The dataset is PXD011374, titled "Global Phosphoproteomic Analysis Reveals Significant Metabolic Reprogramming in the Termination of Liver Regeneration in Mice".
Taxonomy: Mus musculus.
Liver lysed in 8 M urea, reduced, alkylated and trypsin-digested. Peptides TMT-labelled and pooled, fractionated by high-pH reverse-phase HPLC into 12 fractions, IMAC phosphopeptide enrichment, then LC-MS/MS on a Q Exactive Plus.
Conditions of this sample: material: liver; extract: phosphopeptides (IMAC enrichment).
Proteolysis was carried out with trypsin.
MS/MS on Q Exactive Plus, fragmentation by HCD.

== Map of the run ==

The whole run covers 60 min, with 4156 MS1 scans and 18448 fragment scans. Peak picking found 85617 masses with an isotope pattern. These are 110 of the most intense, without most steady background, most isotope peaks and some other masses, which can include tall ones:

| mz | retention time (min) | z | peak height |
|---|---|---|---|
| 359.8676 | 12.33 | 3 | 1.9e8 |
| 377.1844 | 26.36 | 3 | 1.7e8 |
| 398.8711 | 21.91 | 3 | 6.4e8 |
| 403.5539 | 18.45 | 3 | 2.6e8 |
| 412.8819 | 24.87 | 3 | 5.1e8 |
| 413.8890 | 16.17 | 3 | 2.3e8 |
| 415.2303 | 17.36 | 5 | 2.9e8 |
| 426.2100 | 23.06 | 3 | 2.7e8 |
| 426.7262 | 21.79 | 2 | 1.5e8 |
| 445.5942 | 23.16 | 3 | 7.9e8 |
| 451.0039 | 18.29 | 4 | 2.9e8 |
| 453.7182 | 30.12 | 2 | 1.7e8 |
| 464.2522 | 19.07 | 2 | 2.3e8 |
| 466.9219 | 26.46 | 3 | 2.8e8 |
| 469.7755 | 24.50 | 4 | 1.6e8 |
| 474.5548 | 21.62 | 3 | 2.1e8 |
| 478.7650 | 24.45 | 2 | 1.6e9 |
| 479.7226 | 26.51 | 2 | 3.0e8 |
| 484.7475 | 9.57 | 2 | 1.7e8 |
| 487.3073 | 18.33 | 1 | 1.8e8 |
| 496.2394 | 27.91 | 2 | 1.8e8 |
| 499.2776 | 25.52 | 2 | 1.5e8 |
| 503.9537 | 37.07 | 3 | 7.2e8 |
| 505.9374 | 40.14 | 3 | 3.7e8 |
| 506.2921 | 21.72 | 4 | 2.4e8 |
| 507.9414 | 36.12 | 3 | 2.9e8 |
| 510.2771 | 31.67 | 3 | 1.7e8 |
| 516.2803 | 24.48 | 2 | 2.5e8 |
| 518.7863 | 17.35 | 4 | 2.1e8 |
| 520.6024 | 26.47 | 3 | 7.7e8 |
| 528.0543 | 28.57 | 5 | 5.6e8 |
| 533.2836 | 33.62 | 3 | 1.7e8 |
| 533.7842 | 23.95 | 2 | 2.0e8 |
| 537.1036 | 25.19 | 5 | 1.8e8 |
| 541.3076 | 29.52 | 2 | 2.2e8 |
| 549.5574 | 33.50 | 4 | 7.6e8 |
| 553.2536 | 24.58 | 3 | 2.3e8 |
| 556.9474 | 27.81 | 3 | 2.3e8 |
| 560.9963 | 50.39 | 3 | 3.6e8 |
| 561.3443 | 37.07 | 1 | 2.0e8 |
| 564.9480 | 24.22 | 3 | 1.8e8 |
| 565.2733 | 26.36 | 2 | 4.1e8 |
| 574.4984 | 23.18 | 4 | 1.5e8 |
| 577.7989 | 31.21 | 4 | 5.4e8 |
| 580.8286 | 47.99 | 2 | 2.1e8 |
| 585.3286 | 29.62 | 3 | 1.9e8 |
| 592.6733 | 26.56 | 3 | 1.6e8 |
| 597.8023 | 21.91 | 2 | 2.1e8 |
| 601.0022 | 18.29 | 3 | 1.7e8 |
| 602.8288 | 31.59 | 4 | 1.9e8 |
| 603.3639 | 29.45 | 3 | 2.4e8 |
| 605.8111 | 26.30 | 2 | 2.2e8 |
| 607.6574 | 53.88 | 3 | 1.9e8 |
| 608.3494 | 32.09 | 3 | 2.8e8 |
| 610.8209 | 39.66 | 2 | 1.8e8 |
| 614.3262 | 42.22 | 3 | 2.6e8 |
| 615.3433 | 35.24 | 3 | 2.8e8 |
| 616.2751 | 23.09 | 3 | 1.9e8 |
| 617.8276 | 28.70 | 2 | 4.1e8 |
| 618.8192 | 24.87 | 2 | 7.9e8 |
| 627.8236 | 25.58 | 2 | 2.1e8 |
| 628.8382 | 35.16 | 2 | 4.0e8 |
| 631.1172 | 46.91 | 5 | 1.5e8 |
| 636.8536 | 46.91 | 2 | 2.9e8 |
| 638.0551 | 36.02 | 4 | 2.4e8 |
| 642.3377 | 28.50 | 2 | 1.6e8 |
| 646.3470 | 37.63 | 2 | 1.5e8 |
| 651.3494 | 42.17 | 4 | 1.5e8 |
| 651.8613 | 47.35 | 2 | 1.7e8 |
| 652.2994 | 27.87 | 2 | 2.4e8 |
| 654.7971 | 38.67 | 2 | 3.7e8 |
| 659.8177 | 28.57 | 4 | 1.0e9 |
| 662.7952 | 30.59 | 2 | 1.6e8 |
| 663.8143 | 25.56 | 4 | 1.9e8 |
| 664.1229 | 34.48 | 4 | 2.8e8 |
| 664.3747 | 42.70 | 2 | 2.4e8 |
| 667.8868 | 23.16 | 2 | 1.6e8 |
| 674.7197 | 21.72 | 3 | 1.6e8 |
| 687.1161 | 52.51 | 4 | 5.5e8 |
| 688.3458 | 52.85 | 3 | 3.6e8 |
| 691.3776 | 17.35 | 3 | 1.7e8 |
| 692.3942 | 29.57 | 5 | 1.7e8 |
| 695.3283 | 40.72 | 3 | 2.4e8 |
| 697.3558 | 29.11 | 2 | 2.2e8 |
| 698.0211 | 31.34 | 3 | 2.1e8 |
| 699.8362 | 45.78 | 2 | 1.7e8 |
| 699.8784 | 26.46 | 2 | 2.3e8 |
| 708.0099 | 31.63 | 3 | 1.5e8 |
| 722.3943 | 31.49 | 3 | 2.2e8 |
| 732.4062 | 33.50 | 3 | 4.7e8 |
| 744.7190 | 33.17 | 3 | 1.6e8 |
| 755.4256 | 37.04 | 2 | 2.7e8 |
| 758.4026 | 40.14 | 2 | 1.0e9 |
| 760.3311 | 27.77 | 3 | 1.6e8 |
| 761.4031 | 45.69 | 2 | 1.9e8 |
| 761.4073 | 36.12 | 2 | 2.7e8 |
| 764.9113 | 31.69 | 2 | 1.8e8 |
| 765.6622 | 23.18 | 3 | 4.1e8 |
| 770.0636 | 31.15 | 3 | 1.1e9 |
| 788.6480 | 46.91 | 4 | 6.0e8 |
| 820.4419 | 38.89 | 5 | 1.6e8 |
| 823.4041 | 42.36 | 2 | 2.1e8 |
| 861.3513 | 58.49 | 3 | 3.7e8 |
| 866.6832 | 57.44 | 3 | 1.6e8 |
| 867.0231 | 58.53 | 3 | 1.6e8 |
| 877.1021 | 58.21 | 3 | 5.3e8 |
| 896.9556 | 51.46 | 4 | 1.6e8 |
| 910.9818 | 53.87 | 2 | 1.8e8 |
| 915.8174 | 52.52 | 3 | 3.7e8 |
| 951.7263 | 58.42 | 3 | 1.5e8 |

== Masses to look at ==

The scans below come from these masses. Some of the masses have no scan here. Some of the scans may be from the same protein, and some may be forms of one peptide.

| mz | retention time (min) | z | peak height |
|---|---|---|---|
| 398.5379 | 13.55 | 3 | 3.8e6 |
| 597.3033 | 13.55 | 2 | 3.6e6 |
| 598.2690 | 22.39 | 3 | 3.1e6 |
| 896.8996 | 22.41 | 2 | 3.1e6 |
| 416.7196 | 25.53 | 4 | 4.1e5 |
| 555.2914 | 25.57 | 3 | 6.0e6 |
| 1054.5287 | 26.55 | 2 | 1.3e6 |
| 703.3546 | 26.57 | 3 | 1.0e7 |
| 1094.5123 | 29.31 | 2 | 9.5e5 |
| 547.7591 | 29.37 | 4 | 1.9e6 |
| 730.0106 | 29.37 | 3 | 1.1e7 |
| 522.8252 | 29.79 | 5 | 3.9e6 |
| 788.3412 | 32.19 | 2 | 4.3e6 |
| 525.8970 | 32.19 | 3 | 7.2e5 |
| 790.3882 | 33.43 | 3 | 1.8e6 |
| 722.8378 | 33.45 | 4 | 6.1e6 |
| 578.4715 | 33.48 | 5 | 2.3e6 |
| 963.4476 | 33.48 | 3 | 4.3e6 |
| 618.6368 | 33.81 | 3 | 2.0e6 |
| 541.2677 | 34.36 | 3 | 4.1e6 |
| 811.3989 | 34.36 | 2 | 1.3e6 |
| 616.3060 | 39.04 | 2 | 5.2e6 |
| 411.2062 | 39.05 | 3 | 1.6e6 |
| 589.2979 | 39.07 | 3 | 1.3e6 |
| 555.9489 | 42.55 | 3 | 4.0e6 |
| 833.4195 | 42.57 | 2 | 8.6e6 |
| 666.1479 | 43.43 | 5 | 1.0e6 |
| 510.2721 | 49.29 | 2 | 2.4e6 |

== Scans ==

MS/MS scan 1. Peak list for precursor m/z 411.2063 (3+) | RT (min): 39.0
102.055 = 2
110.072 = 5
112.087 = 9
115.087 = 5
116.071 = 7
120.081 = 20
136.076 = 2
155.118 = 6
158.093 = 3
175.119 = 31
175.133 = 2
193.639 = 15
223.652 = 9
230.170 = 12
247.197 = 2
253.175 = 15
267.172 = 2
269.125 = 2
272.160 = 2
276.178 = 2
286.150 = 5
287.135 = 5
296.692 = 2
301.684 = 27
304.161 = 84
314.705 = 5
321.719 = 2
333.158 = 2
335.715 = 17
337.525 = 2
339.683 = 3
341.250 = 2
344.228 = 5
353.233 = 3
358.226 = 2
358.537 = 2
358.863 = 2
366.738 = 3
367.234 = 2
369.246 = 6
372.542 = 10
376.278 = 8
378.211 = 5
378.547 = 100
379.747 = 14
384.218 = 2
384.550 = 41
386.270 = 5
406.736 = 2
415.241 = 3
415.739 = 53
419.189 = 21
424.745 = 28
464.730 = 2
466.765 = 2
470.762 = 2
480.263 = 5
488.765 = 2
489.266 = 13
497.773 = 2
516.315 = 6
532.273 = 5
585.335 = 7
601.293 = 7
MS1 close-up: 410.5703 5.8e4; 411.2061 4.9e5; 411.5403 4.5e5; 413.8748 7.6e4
Match: (tmt)-RFS(ph)LDER [near certain, 99%]
Matched peaks:
102.055 → imm. E
112.087 → imm. R-NH3
120.081 → imm. F
158.093 → y1-NH3
175.119 → y1
193.639 → b1++
230.170 → intact tag
267.172 → b2++
286.150 → y2-H2O
287.135 → y2-NH3
301.684 → b3-H3PO4++
304.161 → y2
358.226 → b4-H3PO4++
378.547 → p-H3PO4+++
386.270 → b1
415.739 → b5-H3PO4++
419.189 → y3
464.730 → b5++
480.263 → b6-H3PO4++
516.315 → b2-NH3
532.273 → y4
601.293 → y5-H3PO4

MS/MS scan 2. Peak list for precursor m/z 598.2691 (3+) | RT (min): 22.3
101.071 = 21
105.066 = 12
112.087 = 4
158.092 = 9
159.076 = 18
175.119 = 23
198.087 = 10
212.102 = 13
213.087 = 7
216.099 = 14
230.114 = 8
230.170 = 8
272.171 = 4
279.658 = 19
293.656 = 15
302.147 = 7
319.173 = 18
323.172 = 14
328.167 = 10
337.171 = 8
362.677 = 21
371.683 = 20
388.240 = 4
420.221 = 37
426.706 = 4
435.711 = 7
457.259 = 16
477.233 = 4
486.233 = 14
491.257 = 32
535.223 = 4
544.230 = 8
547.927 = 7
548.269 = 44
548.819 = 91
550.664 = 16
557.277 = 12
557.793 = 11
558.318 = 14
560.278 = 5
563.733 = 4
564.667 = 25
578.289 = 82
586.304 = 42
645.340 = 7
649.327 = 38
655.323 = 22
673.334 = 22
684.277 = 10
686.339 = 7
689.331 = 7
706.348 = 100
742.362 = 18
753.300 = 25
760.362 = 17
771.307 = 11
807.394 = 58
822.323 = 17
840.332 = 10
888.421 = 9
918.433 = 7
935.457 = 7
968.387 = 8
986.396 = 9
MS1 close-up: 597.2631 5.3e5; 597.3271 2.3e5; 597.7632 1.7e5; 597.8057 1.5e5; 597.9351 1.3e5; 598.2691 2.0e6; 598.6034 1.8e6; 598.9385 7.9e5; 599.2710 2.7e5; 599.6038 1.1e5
Match: (tmt)-TGS(ph)ESSQTGASATSGR [very likely, 95%] or (tmt)-T(ph)GSESSQTGASATSGR [long shot, 5%]
Matched peaks (first sequence):
101.071 → imm. Q
112.087 → imm. R-NH3
158.092 → y1-NH3
159.076 → int TG
175.119 → y1
198.087 → int SQ-H2O
212.102 → int QT-H2O
216.099 → int SQ
230.114 → int QT
230.170 → intact tag
302.147 → y3-NH3
319.173 → y3
388.240 → b2
420.221 → y4
457.259 → b3-H3PO4
491.257 → y5
560.278 → y6-H2O
578.289 → y6
586.304 → b4-H3PO4
649.327 → y7
673.334 → b5-H3PO4
684.277 → b4
706.348 → y8
753.300 → b5-H2O
760.362 → b6-H3PO4
771.307 → b5
807.394 → y9
840.332 → b6-H2O
888.421 → b7-H3PO4
918.433 → y10-NH3
935.457 → y10
968.387 → b7-H2O
986.396 → b7

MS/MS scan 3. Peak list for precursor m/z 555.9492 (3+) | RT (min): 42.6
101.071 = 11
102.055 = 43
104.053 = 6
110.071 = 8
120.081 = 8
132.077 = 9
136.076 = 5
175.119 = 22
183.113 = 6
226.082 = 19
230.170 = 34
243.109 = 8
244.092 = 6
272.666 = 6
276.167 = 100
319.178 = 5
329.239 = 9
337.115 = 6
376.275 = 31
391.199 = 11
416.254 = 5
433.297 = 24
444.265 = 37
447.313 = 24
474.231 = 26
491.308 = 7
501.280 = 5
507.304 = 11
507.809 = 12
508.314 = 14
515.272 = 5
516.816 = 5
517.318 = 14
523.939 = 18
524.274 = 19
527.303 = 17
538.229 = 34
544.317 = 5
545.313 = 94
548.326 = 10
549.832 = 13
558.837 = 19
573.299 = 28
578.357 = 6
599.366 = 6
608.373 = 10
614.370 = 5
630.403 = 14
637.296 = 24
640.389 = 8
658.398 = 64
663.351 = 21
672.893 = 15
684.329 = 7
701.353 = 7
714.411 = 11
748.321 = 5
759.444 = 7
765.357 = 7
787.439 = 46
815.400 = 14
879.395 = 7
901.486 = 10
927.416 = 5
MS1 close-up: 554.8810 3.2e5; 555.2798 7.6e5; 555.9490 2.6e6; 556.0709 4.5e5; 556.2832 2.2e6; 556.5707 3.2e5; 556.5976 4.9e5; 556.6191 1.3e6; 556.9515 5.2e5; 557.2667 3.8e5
Match: (tmt)-VDTLENQVM(ox)DTR [near certain, 99%]
Matched peaks:
101.071 → imm. Q
102.055 → imm. E
104.053 → imm. M
175.119 → y1
226.082 → int EN-H2O
230.170 → intact tag
243.109 → int NQ
244.092 → int EN
276.167 → y2
329.239 → b1
444.265 → b2
474.231 → y4-CH4SO
517.318 → a3
527.303 → b3-H2O
538.229 → y4
545.313 → b3
573.299 → y5-CH4SO
630.403 → a4
637.296 → y5
640.389 → b4-H2O
658.398 → b4
759.444 → a5
765.357 → y6
787.439 → b5
815.400 → y7-CH4SO
879.395 → y7
901.486 → b6

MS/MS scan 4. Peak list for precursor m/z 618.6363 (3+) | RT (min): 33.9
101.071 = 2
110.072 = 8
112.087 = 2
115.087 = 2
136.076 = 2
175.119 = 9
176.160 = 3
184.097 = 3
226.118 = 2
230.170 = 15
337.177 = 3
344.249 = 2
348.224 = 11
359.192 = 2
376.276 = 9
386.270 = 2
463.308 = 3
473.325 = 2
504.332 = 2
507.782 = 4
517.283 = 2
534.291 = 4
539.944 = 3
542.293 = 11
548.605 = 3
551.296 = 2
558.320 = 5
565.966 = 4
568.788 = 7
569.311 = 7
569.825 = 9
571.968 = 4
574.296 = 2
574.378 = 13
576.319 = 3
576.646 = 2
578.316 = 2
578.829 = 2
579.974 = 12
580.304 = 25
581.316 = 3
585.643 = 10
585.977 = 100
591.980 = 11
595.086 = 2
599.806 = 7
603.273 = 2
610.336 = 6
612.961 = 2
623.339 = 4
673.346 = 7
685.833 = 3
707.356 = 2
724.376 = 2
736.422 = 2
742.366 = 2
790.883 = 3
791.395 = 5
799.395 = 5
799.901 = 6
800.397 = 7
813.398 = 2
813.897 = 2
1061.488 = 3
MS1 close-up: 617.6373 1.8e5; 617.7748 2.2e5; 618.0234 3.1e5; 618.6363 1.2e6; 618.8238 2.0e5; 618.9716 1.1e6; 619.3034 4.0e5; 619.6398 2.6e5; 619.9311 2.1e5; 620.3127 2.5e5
Match: (tmt)-RGDDS(ph)FGDK(tmt)YR [near certain, 99%]
Matched peaks:
112.087 → imm. R-NH3
136.076 → imm. Y
175.119 → y1
230.170 → intact tag
337.177 → b4++
348.224 → y3++
386.270 → b1
507.782 → y6++
542.293 → y7-H3PO4++
558.320 → b3
585.977 → p-H3PO4+++
599.806 → y8-H3PO4++
612.961 → p-NH3+++
673.346 → b4
685.833 → y10-H3PO4++
742.366 → b5-H3PO4
1061.488 → b8-H3PO4

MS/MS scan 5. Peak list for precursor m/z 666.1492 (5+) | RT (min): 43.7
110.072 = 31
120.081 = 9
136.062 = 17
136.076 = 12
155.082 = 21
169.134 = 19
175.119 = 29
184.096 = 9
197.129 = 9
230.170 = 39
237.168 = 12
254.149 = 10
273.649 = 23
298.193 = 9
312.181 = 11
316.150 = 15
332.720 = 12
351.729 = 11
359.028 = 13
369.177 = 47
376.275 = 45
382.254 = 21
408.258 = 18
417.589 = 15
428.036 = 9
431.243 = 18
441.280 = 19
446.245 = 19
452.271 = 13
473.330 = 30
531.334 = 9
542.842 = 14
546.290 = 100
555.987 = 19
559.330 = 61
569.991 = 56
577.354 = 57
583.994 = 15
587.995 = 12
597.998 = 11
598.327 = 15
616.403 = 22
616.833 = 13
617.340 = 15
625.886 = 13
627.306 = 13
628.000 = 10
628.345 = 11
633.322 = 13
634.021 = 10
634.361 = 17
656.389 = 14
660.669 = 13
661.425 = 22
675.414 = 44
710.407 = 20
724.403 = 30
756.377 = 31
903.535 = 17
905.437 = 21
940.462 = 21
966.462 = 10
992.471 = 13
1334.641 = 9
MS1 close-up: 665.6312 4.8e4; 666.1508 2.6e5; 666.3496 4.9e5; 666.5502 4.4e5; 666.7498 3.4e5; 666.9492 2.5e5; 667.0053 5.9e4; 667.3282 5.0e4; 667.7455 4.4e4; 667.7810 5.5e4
Match: (tmt)-ESIPAK(tmt)S(ph)PVPGVDPVVSHSPFDPHHR [near certain, 99%]
Matched peaks:
110.072 → imm. H
120.081 → imm. F
155.082 → int PG
169.134 → int PV-CO
175.119 → y1
197.129 → int PV
230.170 → intact tag
254.149 → int VPG
273.649 → y4++
312.181 → y2
369.177 → int PGVD
446.245 → b2
531.334 → a3
542.842 → b6++
546.290 → y4
559.330 → b3
577.354 → b7-H3PO4++
617.340 → b7-H2O++
625.886 → b8-H3PO4++
627.306 → y17+++
675.414 → b9-H3PO4++
724.403 → b9++
756.377 → y13++
905.437 → y7
940.462 → y17++
992.471 → y8

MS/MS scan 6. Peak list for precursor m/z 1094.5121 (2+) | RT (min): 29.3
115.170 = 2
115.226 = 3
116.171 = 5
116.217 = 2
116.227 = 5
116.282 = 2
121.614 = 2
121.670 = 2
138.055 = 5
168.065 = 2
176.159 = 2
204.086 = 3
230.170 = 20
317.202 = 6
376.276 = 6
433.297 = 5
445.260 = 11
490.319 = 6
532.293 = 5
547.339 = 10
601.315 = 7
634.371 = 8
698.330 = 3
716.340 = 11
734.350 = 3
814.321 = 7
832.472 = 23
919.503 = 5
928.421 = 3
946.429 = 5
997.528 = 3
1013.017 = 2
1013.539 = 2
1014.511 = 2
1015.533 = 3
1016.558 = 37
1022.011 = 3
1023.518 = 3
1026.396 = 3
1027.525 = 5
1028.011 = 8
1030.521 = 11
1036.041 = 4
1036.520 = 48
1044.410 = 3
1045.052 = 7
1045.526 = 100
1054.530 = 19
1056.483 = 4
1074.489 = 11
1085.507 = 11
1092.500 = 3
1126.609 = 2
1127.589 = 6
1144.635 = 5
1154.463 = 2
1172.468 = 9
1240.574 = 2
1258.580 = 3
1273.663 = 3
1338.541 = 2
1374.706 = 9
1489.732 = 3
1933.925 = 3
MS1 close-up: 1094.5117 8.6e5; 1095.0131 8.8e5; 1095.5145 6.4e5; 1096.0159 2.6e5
Match: (tmt)-SQSS(ph)DTEQPSPTSGGGK(tmt) [very likely, 95%]
Matched peaks:
230.170 → intact tag
317.202 → b1
376.276 → y1
433.297 → y2
445.260 → b2
490.319 → y3
532.293 → b3
547.339 → y4
601.315 → b4-H3PO4
634.371 → y5
716.340 → b5-H3PO4
814.321 → b5
832.472 → y7
919.503 → y8
946.429 → b7-H3PO4
1016.558 → y9
1026.396 → b7-H2O
1044.410 → b7
1045.526 → p-H3PO4++
1074.489 → b8-H3PO4
1085.507 → p-H2O++
1126.609 → y10-H2O
1127.589 → y10-NH3
1154.463 → b8-H2O
1172.468 → b8
1258.580 → b10-H3PO4
1273.663 → y11
1338.541 → b10-H2O
1374.706 → y12
1489.732 → y13

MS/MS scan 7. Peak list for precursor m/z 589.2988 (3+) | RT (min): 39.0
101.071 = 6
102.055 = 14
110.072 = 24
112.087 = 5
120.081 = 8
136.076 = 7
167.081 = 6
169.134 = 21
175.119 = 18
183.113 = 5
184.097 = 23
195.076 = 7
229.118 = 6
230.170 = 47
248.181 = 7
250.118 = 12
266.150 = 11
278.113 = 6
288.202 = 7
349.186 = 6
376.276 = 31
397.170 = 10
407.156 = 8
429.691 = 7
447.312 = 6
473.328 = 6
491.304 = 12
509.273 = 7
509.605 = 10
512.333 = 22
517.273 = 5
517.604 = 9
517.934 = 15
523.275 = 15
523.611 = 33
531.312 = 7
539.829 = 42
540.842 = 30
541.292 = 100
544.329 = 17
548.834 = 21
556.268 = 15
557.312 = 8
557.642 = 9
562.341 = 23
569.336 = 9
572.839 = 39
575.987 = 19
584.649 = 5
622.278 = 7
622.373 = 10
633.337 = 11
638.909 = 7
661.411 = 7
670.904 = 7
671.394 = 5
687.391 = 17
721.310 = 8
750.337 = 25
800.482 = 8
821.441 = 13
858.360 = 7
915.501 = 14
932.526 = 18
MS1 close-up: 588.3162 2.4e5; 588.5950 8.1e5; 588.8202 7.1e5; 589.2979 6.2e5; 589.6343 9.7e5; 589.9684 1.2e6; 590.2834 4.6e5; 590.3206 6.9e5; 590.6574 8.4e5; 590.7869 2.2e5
Match: (ac)-SES(ph)PVGPK(tmt)PTM(ox)LR [likely, 80%] or (ac)-S(ph)ESPVGPK(tmt)PTM(ox)LR [long shot, 10%]
Matched peaks (first sequence):
102.055 → a1
112.087 → imm. R-NH3
175.119 → y1
230.170 → intact tag
288.202 → y2
512.333 → y7-CH4SO++
540.842 → y8-CH4SO++
544.329 → y7++
572.839 → y8++
622.373 → y9++
633.337 → y5
670.904 → y10++

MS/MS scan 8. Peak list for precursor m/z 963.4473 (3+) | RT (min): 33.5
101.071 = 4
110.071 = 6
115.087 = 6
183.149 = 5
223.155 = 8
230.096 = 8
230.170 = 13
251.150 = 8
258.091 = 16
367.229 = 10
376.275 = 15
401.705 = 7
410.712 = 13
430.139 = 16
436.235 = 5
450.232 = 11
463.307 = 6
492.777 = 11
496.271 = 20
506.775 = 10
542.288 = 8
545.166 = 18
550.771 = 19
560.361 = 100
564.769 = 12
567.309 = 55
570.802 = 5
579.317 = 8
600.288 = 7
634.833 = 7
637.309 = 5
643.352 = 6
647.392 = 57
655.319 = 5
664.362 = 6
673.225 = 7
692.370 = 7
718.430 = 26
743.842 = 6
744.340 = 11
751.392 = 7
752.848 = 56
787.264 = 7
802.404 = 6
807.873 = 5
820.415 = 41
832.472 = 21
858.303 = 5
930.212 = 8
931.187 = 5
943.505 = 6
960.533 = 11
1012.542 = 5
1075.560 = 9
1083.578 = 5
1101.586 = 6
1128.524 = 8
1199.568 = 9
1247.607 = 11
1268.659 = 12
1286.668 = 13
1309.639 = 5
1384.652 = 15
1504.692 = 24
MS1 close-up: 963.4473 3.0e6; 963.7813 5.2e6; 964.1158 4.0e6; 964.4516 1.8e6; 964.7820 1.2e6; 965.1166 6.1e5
Match: (tmt)-HEAPSS(ph)PLAGQPC(cam)GDDQNASPSK(tmt) [very likely, 95%]
Matched peaks:
101.071 → imm. Q
110.071 → imm. H
223.155 → y2-H2O++
230.096 → int PC(cam)-CO
230.170 → intact tag
258.091 → int PC(cam)
367.229 → b1
376.275 → y1
410.712 → b6-H3PO4++
430.139 → int PC(cam)GD
463.307 → y2
496.271 → b2
545.166 → int PC(cam)GDD
560.361 → y3
564.769 → b8++
567.309 → b3
600.288 → b9++
647.392 → y4
664.362 → b4
673.225 → int PC(cam)GDDQ
692.370 → b12-H3PO4++
718.430 → y5
743.842 → y12-H2O++
744.340 → y12-NH3++
751.392 → b5
752.848 → y12++
807.873 → y13-H2O++
820.415 → b6-H3PO4
832.472 → y6
943.505 → y7-NH3
960.533 → y7
1075.560 → y8
1101.586 → b9-H3PO4
1128.524 → b8
1199.568 → b9
1247.607 → y10
1286.668 → b11-H3PO4
1384.652 → b11
1504.692 → y12

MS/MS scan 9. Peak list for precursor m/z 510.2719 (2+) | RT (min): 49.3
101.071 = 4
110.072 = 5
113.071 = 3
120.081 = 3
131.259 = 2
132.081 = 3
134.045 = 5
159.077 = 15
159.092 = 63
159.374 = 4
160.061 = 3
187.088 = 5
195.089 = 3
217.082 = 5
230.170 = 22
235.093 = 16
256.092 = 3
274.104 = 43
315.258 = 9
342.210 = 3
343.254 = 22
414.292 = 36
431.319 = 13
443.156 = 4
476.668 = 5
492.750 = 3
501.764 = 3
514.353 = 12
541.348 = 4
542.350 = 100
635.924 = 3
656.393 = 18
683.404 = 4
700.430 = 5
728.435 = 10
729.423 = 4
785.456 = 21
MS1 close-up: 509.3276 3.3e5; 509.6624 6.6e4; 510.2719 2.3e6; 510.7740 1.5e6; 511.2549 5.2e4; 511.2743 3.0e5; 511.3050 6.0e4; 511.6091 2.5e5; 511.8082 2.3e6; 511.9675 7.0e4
Match: (tmt)-IAQWGTD [near certain, 99%]
Matched peaks:
101.071 → imm. Q
134.045 → y1
159.077 → int GT
159.092 → imm. W
217.082 → y2-H2O
230.170 → intact tag
235.093 → y2
274.104 → y3-H2O
315.258 → a1
343.254 → b1
414.292 → b2
501.764 → p-NH3++
514.353 → a3
542.350 → b3
728.435 → b4
785.456 → b5

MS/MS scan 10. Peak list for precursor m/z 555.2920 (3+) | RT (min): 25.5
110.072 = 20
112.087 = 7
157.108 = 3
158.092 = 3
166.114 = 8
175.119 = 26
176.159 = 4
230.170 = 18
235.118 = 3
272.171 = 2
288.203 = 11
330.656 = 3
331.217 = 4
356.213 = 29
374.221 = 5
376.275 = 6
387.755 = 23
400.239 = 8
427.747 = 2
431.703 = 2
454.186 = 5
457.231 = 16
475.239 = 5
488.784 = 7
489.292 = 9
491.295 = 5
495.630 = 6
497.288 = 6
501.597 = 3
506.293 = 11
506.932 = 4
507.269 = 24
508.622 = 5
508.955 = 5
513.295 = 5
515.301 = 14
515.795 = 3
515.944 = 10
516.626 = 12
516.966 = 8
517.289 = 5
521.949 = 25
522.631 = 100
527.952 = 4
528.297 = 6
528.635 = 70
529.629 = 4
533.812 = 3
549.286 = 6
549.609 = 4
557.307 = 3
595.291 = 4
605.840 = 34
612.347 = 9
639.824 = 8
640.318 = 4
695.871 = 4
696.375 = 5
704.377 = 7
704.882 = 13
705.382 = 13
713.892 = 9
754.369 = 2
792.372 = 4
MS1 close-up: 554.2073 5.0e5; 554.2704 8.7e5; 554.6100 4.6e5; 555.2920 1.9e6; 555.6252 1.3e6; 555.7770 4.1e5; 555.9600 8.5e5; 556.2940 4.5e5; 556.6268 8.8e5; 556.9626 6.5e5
Match: (tmt)-GS(ph)PHSDLK(tmt)ER [near certain, 98%]
Matched peaks:
110.072 → imm. H
112.087 → imm. R-NH3
157.108 → y1-H2O
158.092 → y1-NH3
175.119 → y1
230.170 → intact tag
331.217 → y3++
356.213 → b2-H3PO4
387.755 → y4++
454.186 → b2
488.784 → y6++
522.631 → p-H3PO4+++
549.286 → p-H2O+++
549.609 → p-NH3+++
605.840 → y8++

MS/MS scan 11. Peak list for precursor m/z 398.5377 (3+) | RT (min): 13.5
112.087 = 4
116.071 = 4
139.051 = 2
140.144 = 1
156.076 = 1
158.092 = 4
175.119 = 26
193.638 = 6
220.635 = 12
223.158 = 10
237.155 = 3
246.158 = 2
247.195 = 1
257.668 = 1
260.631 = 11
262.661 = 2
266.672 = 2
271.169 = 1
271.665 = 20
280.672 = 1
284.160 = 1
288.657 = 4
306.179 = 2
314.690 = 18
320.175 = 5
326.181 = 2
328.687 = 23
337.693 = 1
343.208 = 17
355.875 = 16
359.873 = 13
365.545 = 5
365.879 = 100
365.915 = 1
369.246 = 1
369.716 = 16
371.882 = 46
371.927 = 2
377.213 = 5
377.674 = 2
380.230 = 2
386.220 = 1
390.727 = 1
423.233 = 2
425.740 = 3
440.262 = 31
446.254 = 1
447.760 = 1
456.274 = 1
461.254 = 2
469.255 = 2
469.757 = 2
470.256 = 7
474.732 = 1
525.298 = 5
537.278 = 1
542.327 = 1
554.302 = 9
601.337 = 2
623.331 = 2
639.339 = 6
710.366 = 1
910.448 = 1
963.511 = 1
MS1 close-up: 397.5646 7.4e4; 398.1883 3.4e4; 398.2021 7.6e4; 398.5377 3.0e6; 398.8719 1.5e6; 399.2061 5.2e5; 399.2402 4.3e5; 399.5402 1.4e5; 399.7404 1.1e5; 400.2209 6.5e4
Match: (tmt)-RSS(ph)NPPAR [very likely, 95%]
Matched peaks:
112.087 → imm. R-NH3
158.092 → y1-NH3
175.119 → y1
193.638 → b1++
220.635 → y4++
237.155 → b2++
246.158 → y2
271.665 → b3-H3PO4++
326.181 → y3-NH3
328.687 → b4-H3PO4++
343.208 → y3
365.879 → p-H3PO4+++
377.213 → b5-H3PO4++
377.674 → b4++
423.233 → y4-NH3
425.740 → b6-H3PO4++
440.262 → y4
456.274 → b2-NH3
461.254 → b7-H3PO4++
474.732 → b6++
537.278 → y5-NH3
542.327 → b3-H3PO4
554.302 → y5
623.331 → y6-H3PO4
710.366 → y7-H3PO4

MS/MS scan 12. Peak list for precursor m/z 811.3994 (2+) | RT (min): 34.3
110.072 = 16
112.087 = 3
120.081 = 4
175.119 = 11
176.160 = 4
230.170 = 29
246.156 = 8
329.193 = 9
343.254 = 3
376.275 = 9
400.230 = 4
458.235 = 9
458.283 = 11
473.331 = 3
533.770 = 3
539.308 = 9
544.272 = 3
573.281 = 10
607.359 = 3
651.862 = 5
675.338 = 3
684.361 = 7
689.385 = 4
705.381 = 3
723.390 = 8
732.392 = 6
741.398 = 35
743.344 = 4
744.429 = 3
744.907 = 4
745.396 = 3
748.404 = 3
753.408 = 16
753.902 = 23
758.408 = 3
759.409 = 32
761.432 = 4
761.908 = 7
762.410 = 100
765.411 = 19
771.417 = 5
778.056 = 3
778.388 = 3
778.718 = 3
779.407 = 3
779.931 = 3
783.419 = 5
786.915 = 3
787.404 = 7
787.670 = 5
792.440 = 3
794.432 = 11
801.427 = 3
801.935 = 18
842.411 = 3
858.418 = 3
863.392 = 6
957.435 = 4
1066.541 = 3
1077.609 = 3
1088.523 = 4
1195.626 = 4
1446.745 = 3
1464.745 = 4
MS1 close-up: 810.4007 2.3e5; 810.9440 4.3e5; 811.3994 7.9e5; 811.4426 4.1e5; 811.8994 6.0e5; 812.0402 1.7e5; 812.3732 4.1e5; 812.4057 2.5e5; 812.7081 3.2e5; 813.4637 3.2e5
Match: (tmt)-LDSVDGPGRS(ph)PGR [very likely, 90%]
Matched peaks:
112.087 → imm. R-NH3
175.119 → y1
230.170 → intact tag
329.193 → y3
343.254 → b1
458.283 → b2
533.770 → y11-H3PO4++
741.398 → b5-H2O
759.409 → b5
762.410 → p-H3PO4++
765.411 → y8-H3PO4
863.392 → y8
1066.541 → y11-H3PO4
1195.626 → b10-H3PO4

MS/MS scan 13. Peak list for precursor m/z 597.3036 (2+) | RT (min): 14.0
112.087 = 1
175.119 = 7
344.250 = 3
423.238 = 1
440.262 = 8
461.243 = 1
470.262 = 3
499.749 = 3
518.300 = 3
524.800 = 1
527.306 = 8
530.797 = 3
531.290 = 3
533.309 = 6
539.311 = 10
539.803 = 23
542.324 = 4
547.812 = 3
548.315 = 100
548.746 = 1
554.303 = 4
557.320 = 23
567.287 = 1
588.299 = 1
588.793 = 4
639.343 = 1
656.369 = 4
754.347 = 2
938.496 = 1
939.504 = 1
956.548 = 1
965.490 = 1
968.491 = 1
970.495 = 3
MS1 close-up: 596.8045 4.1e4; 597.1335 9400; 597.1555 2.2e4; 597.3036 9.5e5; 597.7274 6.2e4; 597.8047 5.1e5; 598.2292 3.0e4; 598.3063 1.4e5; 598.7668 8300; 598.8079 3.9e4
Same neutral mass as scan 11, in a different charge state and at about the same time. The peaks in common include that scan's y1, y4 and y5.
Match: (tmt)-RSS(ph)NPPAR [toss-up, 55%] or (tmt)-RS(ph)SNPPAR [long shot, 35%]
Matched peaks (first sequence):
112.087 → imm. R-NH3
175.119 → y1
423.238 → y4-NH3
440.262 → y4
542.324 → b3-H3PO4
548.315 → p-H3PO4++
554.303 → y5
588.299 → p-H2O++
588.793 → p-NH3++
656.369 → b4-H3PO4
754.347 → b4

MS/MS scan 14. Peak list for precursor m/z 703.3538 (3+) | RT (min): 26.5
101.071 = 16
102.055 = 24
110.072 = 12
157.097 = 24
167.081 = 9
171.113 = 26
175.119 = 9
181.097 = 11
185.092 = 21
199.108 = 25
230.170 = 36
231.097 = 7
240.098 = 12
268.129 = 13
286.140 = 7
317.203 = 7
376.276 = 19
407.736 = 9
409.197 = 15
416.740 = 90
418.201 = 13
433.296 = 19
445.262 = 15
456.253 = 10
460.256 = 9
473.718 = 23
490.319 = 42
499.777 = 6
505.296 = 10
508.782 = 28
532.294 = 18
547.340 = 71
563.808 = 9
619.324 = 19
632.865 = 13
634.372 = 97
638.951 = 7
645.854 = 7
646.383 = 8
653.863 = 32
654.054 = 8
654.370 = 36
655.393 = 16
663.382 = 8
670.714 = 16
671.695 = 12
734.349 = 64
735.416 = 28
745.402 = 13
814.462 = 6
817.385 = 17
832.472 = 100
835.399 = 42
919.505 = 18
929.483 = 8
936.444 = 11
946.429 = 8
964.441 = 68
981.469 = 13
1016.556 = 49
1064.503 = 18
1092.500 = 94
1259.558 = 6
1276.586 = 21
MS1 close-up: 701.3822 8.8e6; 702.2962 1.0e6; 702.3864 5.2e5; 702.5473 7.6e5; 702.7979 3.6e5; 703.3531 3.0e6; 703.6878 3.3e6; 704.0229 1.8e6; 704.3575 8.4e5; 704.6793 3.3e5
Compared with scan 6, this peptide measures about 79.97 Da lighter. Shared peaks include scan 6's y1, y2, y3, y4, y5, y7, y8 and y9. Moved by the same mass: that scan's b5 to 734.349, b7 to 964.441, b8 to 1092.500.
Match: (tmt)-SQSSDTEQPSPTSGGGK(tmt) [near certain, 99%]
Matched peaks:
101.071 → imm. Q
102.055 → imm. E
157.097 → int PS-CO
167.081 → int PS-H2O
171.113 → int PT-CO
181.097 → int PT-H2O
185.092 → int PS
199.108 → int PT
230.170 → intact tag
231.097 → int TE
268.129 → int SPT-H2O
286.140 → int SPT
317.203 → b1
376.276 → y1
407.736 → y7-H2O++
416.740 → y7++
433.296 → y2
445.262 → b2
460.256 → y8++
490.319 → y3
499.777 → y9-H2O++
508.782 → y9++
532.294 → b3
547.340 → y4
563.808 → y10-H2O++
619.324 → b4
634.372 → y5
734.349 → b5
735.416 → y6
814.462 → y7-H2O
817.385 → b6-H2O
832.472 → y7
835.399 → b6
919.505 → y8
936.444 → a7
946.429 → b7-H2O
964.441 → b7
1016.556 → y9
1064.503 → a8
1092.500 → b8
1259.558 → b10-NH3
1276.586 → b10

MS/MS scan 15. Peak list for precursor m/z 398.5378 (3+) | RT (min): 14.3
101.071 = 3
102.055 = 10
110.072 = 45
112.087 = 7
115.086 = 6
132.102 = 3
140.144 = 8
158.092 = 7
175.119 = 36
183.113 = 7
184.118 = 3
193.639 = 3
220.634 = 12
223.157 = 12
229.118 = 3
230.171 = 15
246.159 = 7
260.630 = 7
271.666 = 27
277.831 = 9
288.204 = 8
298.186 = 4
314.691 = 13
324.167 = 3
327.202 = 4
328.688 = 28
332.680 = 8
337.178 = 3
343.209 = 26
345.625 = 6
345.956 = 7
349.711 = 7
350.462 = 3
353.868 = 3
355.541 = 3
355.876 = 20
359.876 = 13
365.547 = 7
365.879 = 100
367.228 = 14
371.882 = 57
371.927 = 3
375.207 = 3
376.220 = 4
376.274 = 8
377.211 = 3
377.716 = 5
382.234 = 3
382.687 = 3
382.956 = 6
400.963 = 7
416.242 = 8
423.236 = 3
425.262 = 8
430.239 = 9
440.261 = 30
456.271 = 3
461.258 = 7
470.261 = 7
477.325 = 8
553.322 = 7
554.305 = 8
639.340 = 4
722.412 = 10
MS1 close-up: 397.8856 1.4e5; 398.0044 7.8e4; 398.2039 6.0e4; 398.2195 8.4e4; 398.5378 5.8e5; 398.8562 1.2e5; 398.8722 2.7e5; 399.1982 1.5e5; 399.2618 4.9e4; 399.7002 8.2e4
Same precursor as scan 11. Recurring here: scan 11's b1++, y1, y2, y3, y4, y4++ and y5.
Match: (tmt)-RSS(ph)NPPAR [likely, 70%] or (tmt)-RS(ph)SNPPAR [long shot, 30%]
Matched peaks (first sequence):
112.087 → imm. R-NH3
158.092 → y1-NH3
175.119 → y1
193.639 → b1++
220.634 → y4++
230.171 → intact tag
246.159 → y2
271.666 → b3-H3PO4++
328.688 → b4-H3PO4++
343.209 → y3
365.879 → p-H3PO4+++
377.211 → b5-H3PO4++
423.236 → y4-NH3
440.261 → y4
461.258 → b7-H3PO4++
554.305 → y5

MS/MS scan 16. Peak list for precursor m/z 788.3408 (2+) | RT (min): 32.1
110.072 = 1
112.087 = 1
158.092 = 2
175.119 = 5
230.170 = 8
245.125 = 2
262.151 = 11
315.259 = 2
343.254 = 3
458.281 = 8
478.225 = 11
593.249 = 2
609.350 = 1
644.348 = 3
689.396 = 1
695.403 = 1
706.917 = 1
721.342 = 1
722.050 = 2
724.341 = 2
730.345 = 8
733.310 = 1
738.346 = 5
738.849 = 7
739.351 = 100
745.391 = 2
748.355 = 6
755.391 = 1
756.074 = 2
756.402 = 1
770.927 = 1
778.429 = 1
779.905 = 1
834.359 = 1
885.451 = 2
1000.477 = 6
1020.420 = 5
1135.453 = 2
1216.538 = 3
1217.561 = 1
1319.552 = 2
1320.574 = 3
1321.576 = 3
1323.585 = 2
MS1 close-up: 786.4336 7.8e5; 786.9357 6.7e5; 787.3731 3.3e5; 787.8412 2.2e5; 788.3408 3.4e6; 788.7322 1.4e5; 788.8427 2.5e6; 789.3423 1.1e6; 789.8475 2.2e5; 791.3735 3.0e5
Match: (tmt)-LDGETAS(ph)DSESR [near certain, 98%]
Matched peaks:
112.087 → imm. R-NH3
158.092 → y1-NH3
175.119 → y1
230.170 → intact tag
245.125 → y2-NH3
262.151 → y2
315.259 → a1
343.254 → b1
458.281 → b2
478.225 → y4
593.249 → y5
644.348 → b4
733.310 → y7-H3PO4
739.351 → p-H3PO4++
745.391 → b5
834.359 → y8-H3PO4
885.451 → b7-H3PO4
1000.477 → b8-H3PO4
1020.420 → y10-H3PO4
1135.453 → y11-H3PO4

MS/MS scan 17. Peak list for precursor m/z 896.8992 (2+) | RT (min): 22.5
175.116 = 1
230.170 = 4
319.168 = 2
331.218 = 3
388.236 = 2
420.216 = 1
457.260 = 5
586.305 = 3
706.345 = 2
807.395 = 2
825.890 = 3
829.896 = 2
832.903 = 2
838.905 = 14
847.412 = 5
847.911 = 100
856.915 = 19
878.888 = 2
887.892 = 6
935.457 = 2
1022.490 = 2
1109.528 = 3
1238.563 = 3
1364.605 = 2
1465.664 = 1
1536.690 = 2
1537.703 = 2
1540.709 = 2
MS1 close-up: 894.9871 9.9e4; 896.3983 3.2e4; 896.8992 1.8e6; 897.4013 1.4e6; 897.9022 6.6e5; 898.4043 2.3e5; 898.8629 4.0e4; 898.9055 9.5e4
Same neutral mass as scan 2, in a different charge state and at about the same time. The peaks in common include that scan's b2, y1, y3, y4, y8, y9 and y10.
Match: (tmt)-TGS(ph)ESSQTGASATSGR [near certain, 99%]
Matched peaks:
175.116 → y1
230.170 → intact tag
319.168 → y3
331.218 → b1
388.236 → b2
420.216 → y4
457.260 → b3-H3PO4
586.305 → b4-H3PO4
706.345 → y8
807.395 → y9
847.911 → p-H3PO4++
887.892 → p-H2O++
935.457 → y10
1022.490 → y11
1109.528 → y12
1238.563 → y13
1364.605 → y15-H3PO4

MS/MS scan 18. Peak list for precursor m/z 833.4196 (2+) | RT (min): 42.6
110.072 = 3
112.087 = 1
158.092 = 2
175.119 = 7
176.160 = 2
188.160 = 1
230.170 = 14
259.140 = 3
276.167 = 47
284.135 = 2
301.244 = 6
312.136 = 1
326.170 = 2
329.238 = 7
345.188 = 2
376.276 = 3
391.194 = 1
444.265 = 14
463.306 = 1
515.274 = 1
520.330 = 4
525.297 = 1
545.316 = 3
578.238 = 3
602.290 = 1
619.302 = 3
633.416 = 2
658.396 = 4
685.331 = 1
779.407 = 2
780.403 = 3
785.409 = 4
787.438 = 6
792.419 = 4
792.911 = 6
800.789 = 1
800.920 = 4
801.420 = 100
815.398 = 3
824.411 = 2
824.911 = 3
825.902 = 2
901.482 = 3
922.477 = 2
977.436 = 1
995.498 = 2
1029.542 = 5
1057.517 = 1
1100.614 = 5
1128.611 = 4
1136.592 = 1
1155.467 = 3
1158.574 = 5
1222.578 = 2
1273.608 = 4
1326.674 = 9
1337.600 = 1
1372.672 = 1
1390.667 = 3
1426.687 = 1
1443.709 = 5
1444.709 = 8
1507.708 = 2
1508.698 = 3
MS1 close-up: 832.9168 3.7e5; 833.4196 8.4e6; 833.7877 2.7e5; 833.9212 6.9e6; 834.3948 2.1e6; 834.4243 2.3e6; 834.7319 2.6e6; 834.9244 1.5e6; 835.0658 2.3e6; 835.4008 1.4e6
Same neutral mass as scan 3, in a different charge state and at about the same time. Shared peaks include that scan's b1, b2, b3, b4, b5, b6, y1 and y2.
Match: (tmt)-VDTLENQVM(ox)DTR [near certain, 99%]
Matched peaks:
112.087 → imm. R-NH3
158.092 → y1-NH3
175.119 → y1
230.170 → intact tag
259.140 → y2-NH3
276.167 → y2
301.244 → a1
329.238 → b1
391.194 → y3
444.265 → b2
545.316 → b3
658.396 → b4
787.438 → b5
801.420 → p-CH4SO++
815.398 → y7-CH4SO
824.411 → p-H2O++
824.911 → p-NH3++
901.482 → b6
1029.542 → b7
1100.614 → a8
1128.611 → b8
1158.574 → y10-CH4SO
1222.578 → y10
1273.608 → y11-CH4SO
1326.674 → b10-CH4SO
1337.600 → y11
1372.672 → b10-H2O
1390.667 → b10

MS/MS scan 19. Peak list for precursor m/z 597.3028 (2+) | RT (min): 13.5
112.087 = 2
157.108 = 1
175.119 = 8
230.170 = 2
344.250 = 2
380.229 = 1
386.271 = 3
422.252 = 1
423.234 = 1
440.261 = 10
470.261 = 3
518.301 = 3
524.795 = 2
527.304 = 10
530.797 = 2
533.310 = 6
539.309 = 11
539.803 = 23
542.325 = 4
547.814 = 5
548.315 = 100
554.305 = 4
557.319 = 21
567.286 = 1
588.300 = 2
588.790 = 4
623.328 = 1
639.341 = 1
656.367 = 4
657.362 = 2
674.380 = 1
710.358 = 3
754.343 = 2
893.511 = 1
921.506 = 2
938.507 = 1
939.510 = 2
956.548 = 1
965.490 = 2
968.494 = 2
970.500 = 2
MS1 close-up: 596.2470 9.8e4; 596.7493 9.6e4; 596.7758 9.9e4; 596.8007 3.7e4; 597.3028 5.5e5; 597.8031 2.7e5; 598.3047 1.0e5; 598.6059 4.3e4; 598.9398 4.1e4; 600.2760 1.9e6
Same neutral mass as scan 11, in a different charge state and at about the same time. Recurring here: that scan's y1, y4 and y5.
Match: (tmt)-RSS(ph)NPPAR [likely, 80%] or (tmt)-RS(ph)SNPPAR [long shot, 20%]
Matched peaks (first sequence):
112.087 → imm. R-NH3
157.108 → y1-H2O
175.119 → y1
230.170 → intact tag
386.271 → b1
422.252 → y4-H2O
423.234 → y4-NH3
440.261 → y4
542.325 → b3-H3PO4
548.315 → p-H3PO4++
554.305 → y5
588.300 → p-H2O++
588.790 → p-NH3++
623.328 → y6-H3PO4
656.367 → b4-H3PO4
710.358 → y7-H3PO4
754.343 → b4
921.506 → b7-H3PO4

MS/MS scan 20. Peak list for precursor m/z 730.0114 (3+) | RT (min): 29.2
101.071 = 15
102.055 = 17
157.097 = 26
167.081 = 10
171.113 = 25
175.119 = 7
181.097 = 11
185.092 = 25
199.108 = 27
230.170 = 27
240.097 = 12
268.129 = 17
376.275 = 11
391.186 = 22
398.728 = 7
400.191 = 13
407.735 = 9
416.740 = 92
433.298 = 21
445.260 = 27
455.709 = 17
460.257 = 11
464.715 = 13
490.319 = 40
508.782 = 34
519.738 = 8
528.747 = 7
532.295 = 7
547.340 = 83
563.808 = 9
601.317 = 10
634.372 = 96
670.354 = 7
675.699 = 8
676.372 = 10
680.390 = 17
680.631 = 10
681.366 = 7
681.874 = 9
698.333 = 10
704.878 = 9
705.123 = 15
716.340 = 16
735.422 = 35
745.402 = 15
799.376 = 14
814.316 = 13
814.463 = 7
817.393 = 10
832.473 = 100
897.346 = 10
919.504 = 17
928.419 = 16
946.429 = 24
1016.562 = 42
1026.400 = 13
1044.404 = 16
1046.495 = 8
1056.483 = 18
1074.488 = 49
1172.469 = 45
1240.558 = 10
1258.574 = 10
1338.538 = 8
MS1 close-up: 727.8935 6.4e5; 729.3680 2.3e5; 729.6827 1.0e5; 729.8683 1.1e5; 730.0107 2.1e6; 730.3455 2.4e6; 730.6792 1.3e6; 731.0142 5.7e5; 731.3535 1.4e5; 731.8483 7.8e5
Same neutral mass as scan 6, in a different charge state and at about the same time. Shared peaks include that scan's y1, y2, y3, y4, y5, y7, y8 and y9.
Match: (tmt)-SQSS(ph)DTEQPSPTSGGGK(tmt) [very likely, 90%] or (tmt)-SQS(ph)SDTEQPSPTSGGGK(tmt) [long shot, 5%]
Matched peaks (first sequence):
101.071 → imm. Q
102.055 → imm. E
157.097 → int PS-CO
167.081 → int PS-H2O
171.113 → int PT-CO
181.097 → int PT-H2O
185.092 → int PS
199.108 → int PT
230.170 → intact tag
376.275 → y1
407.735 → y7-H2O++
416.740 → y7++
433.298 → y2
445.260 → b2
460.257 → y8++
490.319 → y3
508.782 → y9++
532.295 → b3
547.340 → y4
563.808 → y10-H2O++
601.317 → b4-H3PO4
634.372 → y5
716.340 → b5-H3PO4
735.422 → y6
814.316 → b5
814.463 → y7-H2O
817.393 → b6-H3PO4
832.473 → y7
897.346 → b6-H2O
919.504 → y8
946.429 → b7-H3PO4
1016.562 → y9
1026.400 → b7-H2O
1044.404 → b7
1074.488 → b8-H3PO4
1172.469 → b8
1258.574 → b10-H3PO4
1338.538 → b10-H2O

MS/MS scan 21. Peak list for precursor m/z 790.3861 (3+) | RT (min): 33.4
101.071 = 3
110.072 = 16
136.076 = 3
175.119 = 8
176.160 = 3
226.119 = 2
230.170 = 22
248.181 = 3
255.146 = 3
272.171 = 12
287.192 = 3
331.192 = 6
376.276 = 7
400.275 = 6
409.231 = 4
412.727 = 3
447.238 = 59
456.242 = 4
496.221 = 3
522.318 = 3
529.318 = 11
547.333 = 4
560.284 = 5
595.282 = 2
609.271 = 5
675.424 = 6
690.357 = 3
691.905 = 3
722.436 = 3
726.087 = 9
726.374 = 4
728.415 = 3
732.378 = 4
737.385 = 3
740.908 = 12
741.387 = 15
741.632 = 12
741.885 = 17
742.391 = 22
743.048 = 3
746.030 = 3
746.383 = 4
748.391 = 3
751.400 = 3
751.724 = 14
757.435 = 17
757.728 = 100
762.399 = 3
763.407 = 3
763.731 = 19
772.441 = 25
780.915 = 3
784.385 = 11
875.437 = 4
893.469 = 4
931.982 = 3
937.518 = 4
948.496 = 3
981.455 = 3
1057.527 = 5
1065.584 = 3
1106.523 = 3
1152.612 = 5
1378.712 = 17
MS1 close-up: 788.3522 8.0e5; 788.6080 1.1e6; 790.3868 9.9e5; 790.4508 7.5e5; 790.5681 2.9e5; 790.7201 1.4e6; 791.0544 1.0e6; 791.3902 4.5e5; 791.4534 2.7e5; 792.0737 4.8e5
Match: (tmt)-TSSRYS(ph)PESQSQTVLHPR [near certain, 98%]
Matched peaks:
101.071 → imm. Q
110.072 → imm. H
136.076 → imm. Y
175.119 → y1
230.170 → intact tag
255.146 → y2-NH3
272.171 → y2
331.192 → b4++
409.231 → y3
412.727 → b5++
447.238 → b6-H3PO4++
496.221 → b6++
522.318 → y4
560.284 → b8-H3PO4++
609.271 → b8++
722.436 → y6
757.728 → p-H3PO4+++
784.385 → p-H2O+++
875.437 → b14-H3PO4++
893.469 → b6-H3PO4
931.982 → b15-H3PO4++
937.518 → y8
1065.584 → y9
1152.612 → y10
1378.712 → y12

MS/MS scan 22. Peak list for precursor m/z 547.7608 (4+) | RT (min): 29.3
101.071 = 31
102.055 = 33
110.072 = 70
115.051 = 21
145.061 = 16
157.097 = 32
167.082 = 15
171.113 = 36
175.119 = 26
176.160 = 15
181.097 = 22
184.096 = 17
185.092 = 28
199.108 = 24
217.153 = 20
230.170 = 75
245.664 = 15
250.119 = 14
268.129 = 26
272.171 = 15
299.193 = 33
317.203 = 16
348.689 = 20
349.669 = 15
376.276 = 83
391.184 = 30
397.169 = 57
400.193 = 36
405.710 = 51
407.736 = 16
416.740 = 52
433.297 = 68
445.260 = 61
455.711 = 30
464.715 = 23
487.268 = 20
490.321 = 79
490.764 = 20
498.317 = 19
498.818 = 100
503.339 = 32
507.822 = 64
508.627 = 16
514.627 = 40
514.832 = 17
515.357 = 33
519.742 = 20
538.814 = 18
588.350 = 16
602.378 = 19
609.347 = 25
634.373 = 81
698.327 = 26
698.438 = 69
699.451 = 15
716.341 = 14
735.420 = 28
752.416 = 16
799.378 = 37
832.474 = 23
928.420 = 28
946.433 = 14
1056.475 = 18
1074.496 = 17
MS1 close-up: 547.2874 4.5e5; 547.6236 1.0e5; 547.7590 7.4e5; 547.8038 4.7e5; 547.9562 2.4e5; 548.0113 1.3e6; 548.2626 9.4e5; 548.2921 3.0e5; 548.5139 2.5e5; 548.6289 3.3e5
Same neutral mass as scan 20, in a different charge state and at about the same time. A modification may sit on another residue here, which would move the fragments between the two sites. The peaks in common include scan 20's b2, y1, y2, y3, y5, y6, y7 and y7++.
Match: (tmt)-SQS(ph)SDTEQPSPTSGGGK(tmt) [toss-up, 60%] or (tmt)-SQSS(ph)DTEQPSPTSGGGK(tmt) [long shot, 30%] or (tmt)-SQSSDT(ph)EQPSPTSGGGK(tmt) [long shot, 5%]
Matched peaks (first sequence):
101.071 → imm. Q
102.055 → imm. E
217.153 → y2++
230.170 → intact tag
245.664 → y3++
317.203 → b1
376.276 → y1
407.736 → y7-H2O++
416.740 → y7++
433.297 → y2
445.260 → b2
490.321 → y3
634.373 → y5
716.341 → b5-H3PO4
735.420 → y6
832.474 → y7
946.433 → b7-H3PO4
1074.496 → b8-H3PO4

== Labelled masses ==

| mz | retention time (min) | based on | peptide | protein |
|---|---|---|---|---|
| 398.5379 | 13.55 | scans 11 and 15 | (tmt)-RSS(ph)NPPAR | Eif4b |
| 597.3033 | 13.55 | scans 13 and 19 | (tmt)-RSS(ph)NPPAR (site uncertain) | Eif4b |
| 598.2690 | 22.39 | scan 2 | (tmt)-TGS(ph)ESSQTGASATSGR (site uncertain) | Eif4b |
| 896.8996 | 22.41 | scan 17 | (tmt)-TGS(ph)ESSQTGASATSGR | Eif4b |
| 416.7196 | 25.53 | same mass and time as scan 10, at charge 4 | (tmt)-GS(ph)PHSDLK(tmt)ER | Ncor1 |
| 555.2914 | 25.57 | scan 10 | (tmt)-GS(ph)PHSDLK(tmt)ER | Ncor1 |
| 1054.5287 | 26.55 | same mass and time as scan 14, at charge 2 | (tmt)-SQSSDTEQPSPTSGGGK(tmt) | Eif4b |
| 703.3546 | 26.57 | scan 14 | (tmt)-SQSSDTEQPSPTSGGGK(tmt) | Eif4b |
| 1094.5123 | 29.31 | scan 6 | (tmt)-SQSS(ph)DTEQPSPTSGGGK(tmt) | Eif4b |
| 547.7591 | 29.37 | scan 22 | (tmt)-SQS(ph)SDTEQPSPTSGGGK(tmt) (site uncertain) | Eif4b |
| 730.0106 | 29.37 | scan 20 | (tmt)-SQSS(ph)DTEQPSPTSGGGK(tmt) (site uncertain) | Eif4b |
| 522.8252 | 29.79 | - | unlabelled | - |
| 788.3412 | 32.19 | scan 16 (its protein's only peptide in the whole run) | (tmt)-LDGETAS(ph)DSESR | Cds2 (rests on one peptide) |
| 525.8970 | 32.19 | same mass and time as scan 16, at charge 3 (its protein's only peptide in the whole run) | (tmt)-LDGETAS(ph)DSESR | Cds2 (rests on one peptide) |
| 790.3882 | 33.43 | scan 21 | (tmt)-TSSRYS(ph)PESQSQTVLHPR | Ncor1 |
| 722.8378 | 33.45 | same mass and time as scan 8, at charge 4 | (tmt)-HEAPSS(ph)PLAGQPC(cam)GDDQNASPSK(tmt) | a variant or close relative of Ncor1 |
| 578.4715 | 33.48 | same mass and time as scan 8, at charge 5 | (tmt)-HEAPSS(ph)PLAGQPC(cam)GDDQNASPSK(tmt) | a variant or close relative of Ncor1 |
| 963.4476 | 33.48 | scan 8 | (tmt)-HEAPSS(ph)PLAGQPC(cam)GDDQNASPSK(tmt) | a variant or close relative of Ncor1 |
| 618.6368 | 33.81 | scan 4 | (tmt)-RGDDS(ph)FGDK(tmt)YR | Eif4b |
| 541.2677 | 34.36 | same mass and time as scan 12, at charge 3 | (tmt)-LDSVDGPGRS(ph)PGR | Tns3 |
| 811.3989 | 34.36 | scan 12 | (tmt)-LDSVDGPGRS(ph)PGR | Tns3 |
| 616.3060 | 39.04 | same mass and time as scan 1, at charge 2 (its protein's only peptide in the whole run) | (tmt)-RFS(ph)LDER | Kdm3b (rests on one peptide) |
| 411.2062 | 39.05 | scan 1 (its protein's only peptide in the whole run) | (tmt)-RFS(ph)LDER | Kdm3b (rests on one peptide) |
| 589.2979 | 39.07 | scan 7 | (ac)-SES(ph)PVGPK(tmt)PTM(ox)LR (site uncertain) | Tns3 |
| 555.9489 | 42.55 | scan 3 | (tmt)-VDTLENQVM(ox)DTR | Gstm3 |
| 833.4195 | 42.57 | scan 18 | (tmt)-VDTLENQVM(ox)DTR | Gstm3 |
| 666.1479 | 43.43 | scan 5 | (tmt)-ESIPAK(tmt)S(ph)PVPGVDPVVSHSPFDPHHR | a variant or close relative of Ncor1 |
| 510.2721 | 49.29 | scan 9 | (tmt)-IAQWGTD | Gstm3 |

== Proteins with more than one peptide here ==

- Scans 2, 4, 6, 11, 13, 14, 15, 17, 19, 20 and 22: 4 peptides of Eukaryotic translation initiation factor 4B (Eif4b, Q8BGD9). These scans cover residues 215-225, 420-435 and 487-511 of its 611 residues.
- Scans 3, 9 and 18: 2 peptides of Glutathione S-transferase Mu 3 (Gstm3, P19639). These scans cover residues 97-108 and 212-218 of its 218 residues.
- Scans 5, 8, 10 and 21: 4 peptides of Nuclear receptor corepressor 1 (Ncor1, Q60974) or of its close relatives.
- Scans 7 and 12: 2 peptides of Tensin-3 (Tns3, Q5SSZ5). These scans cover residues 743-755 and 892-904 of its 1440 residues.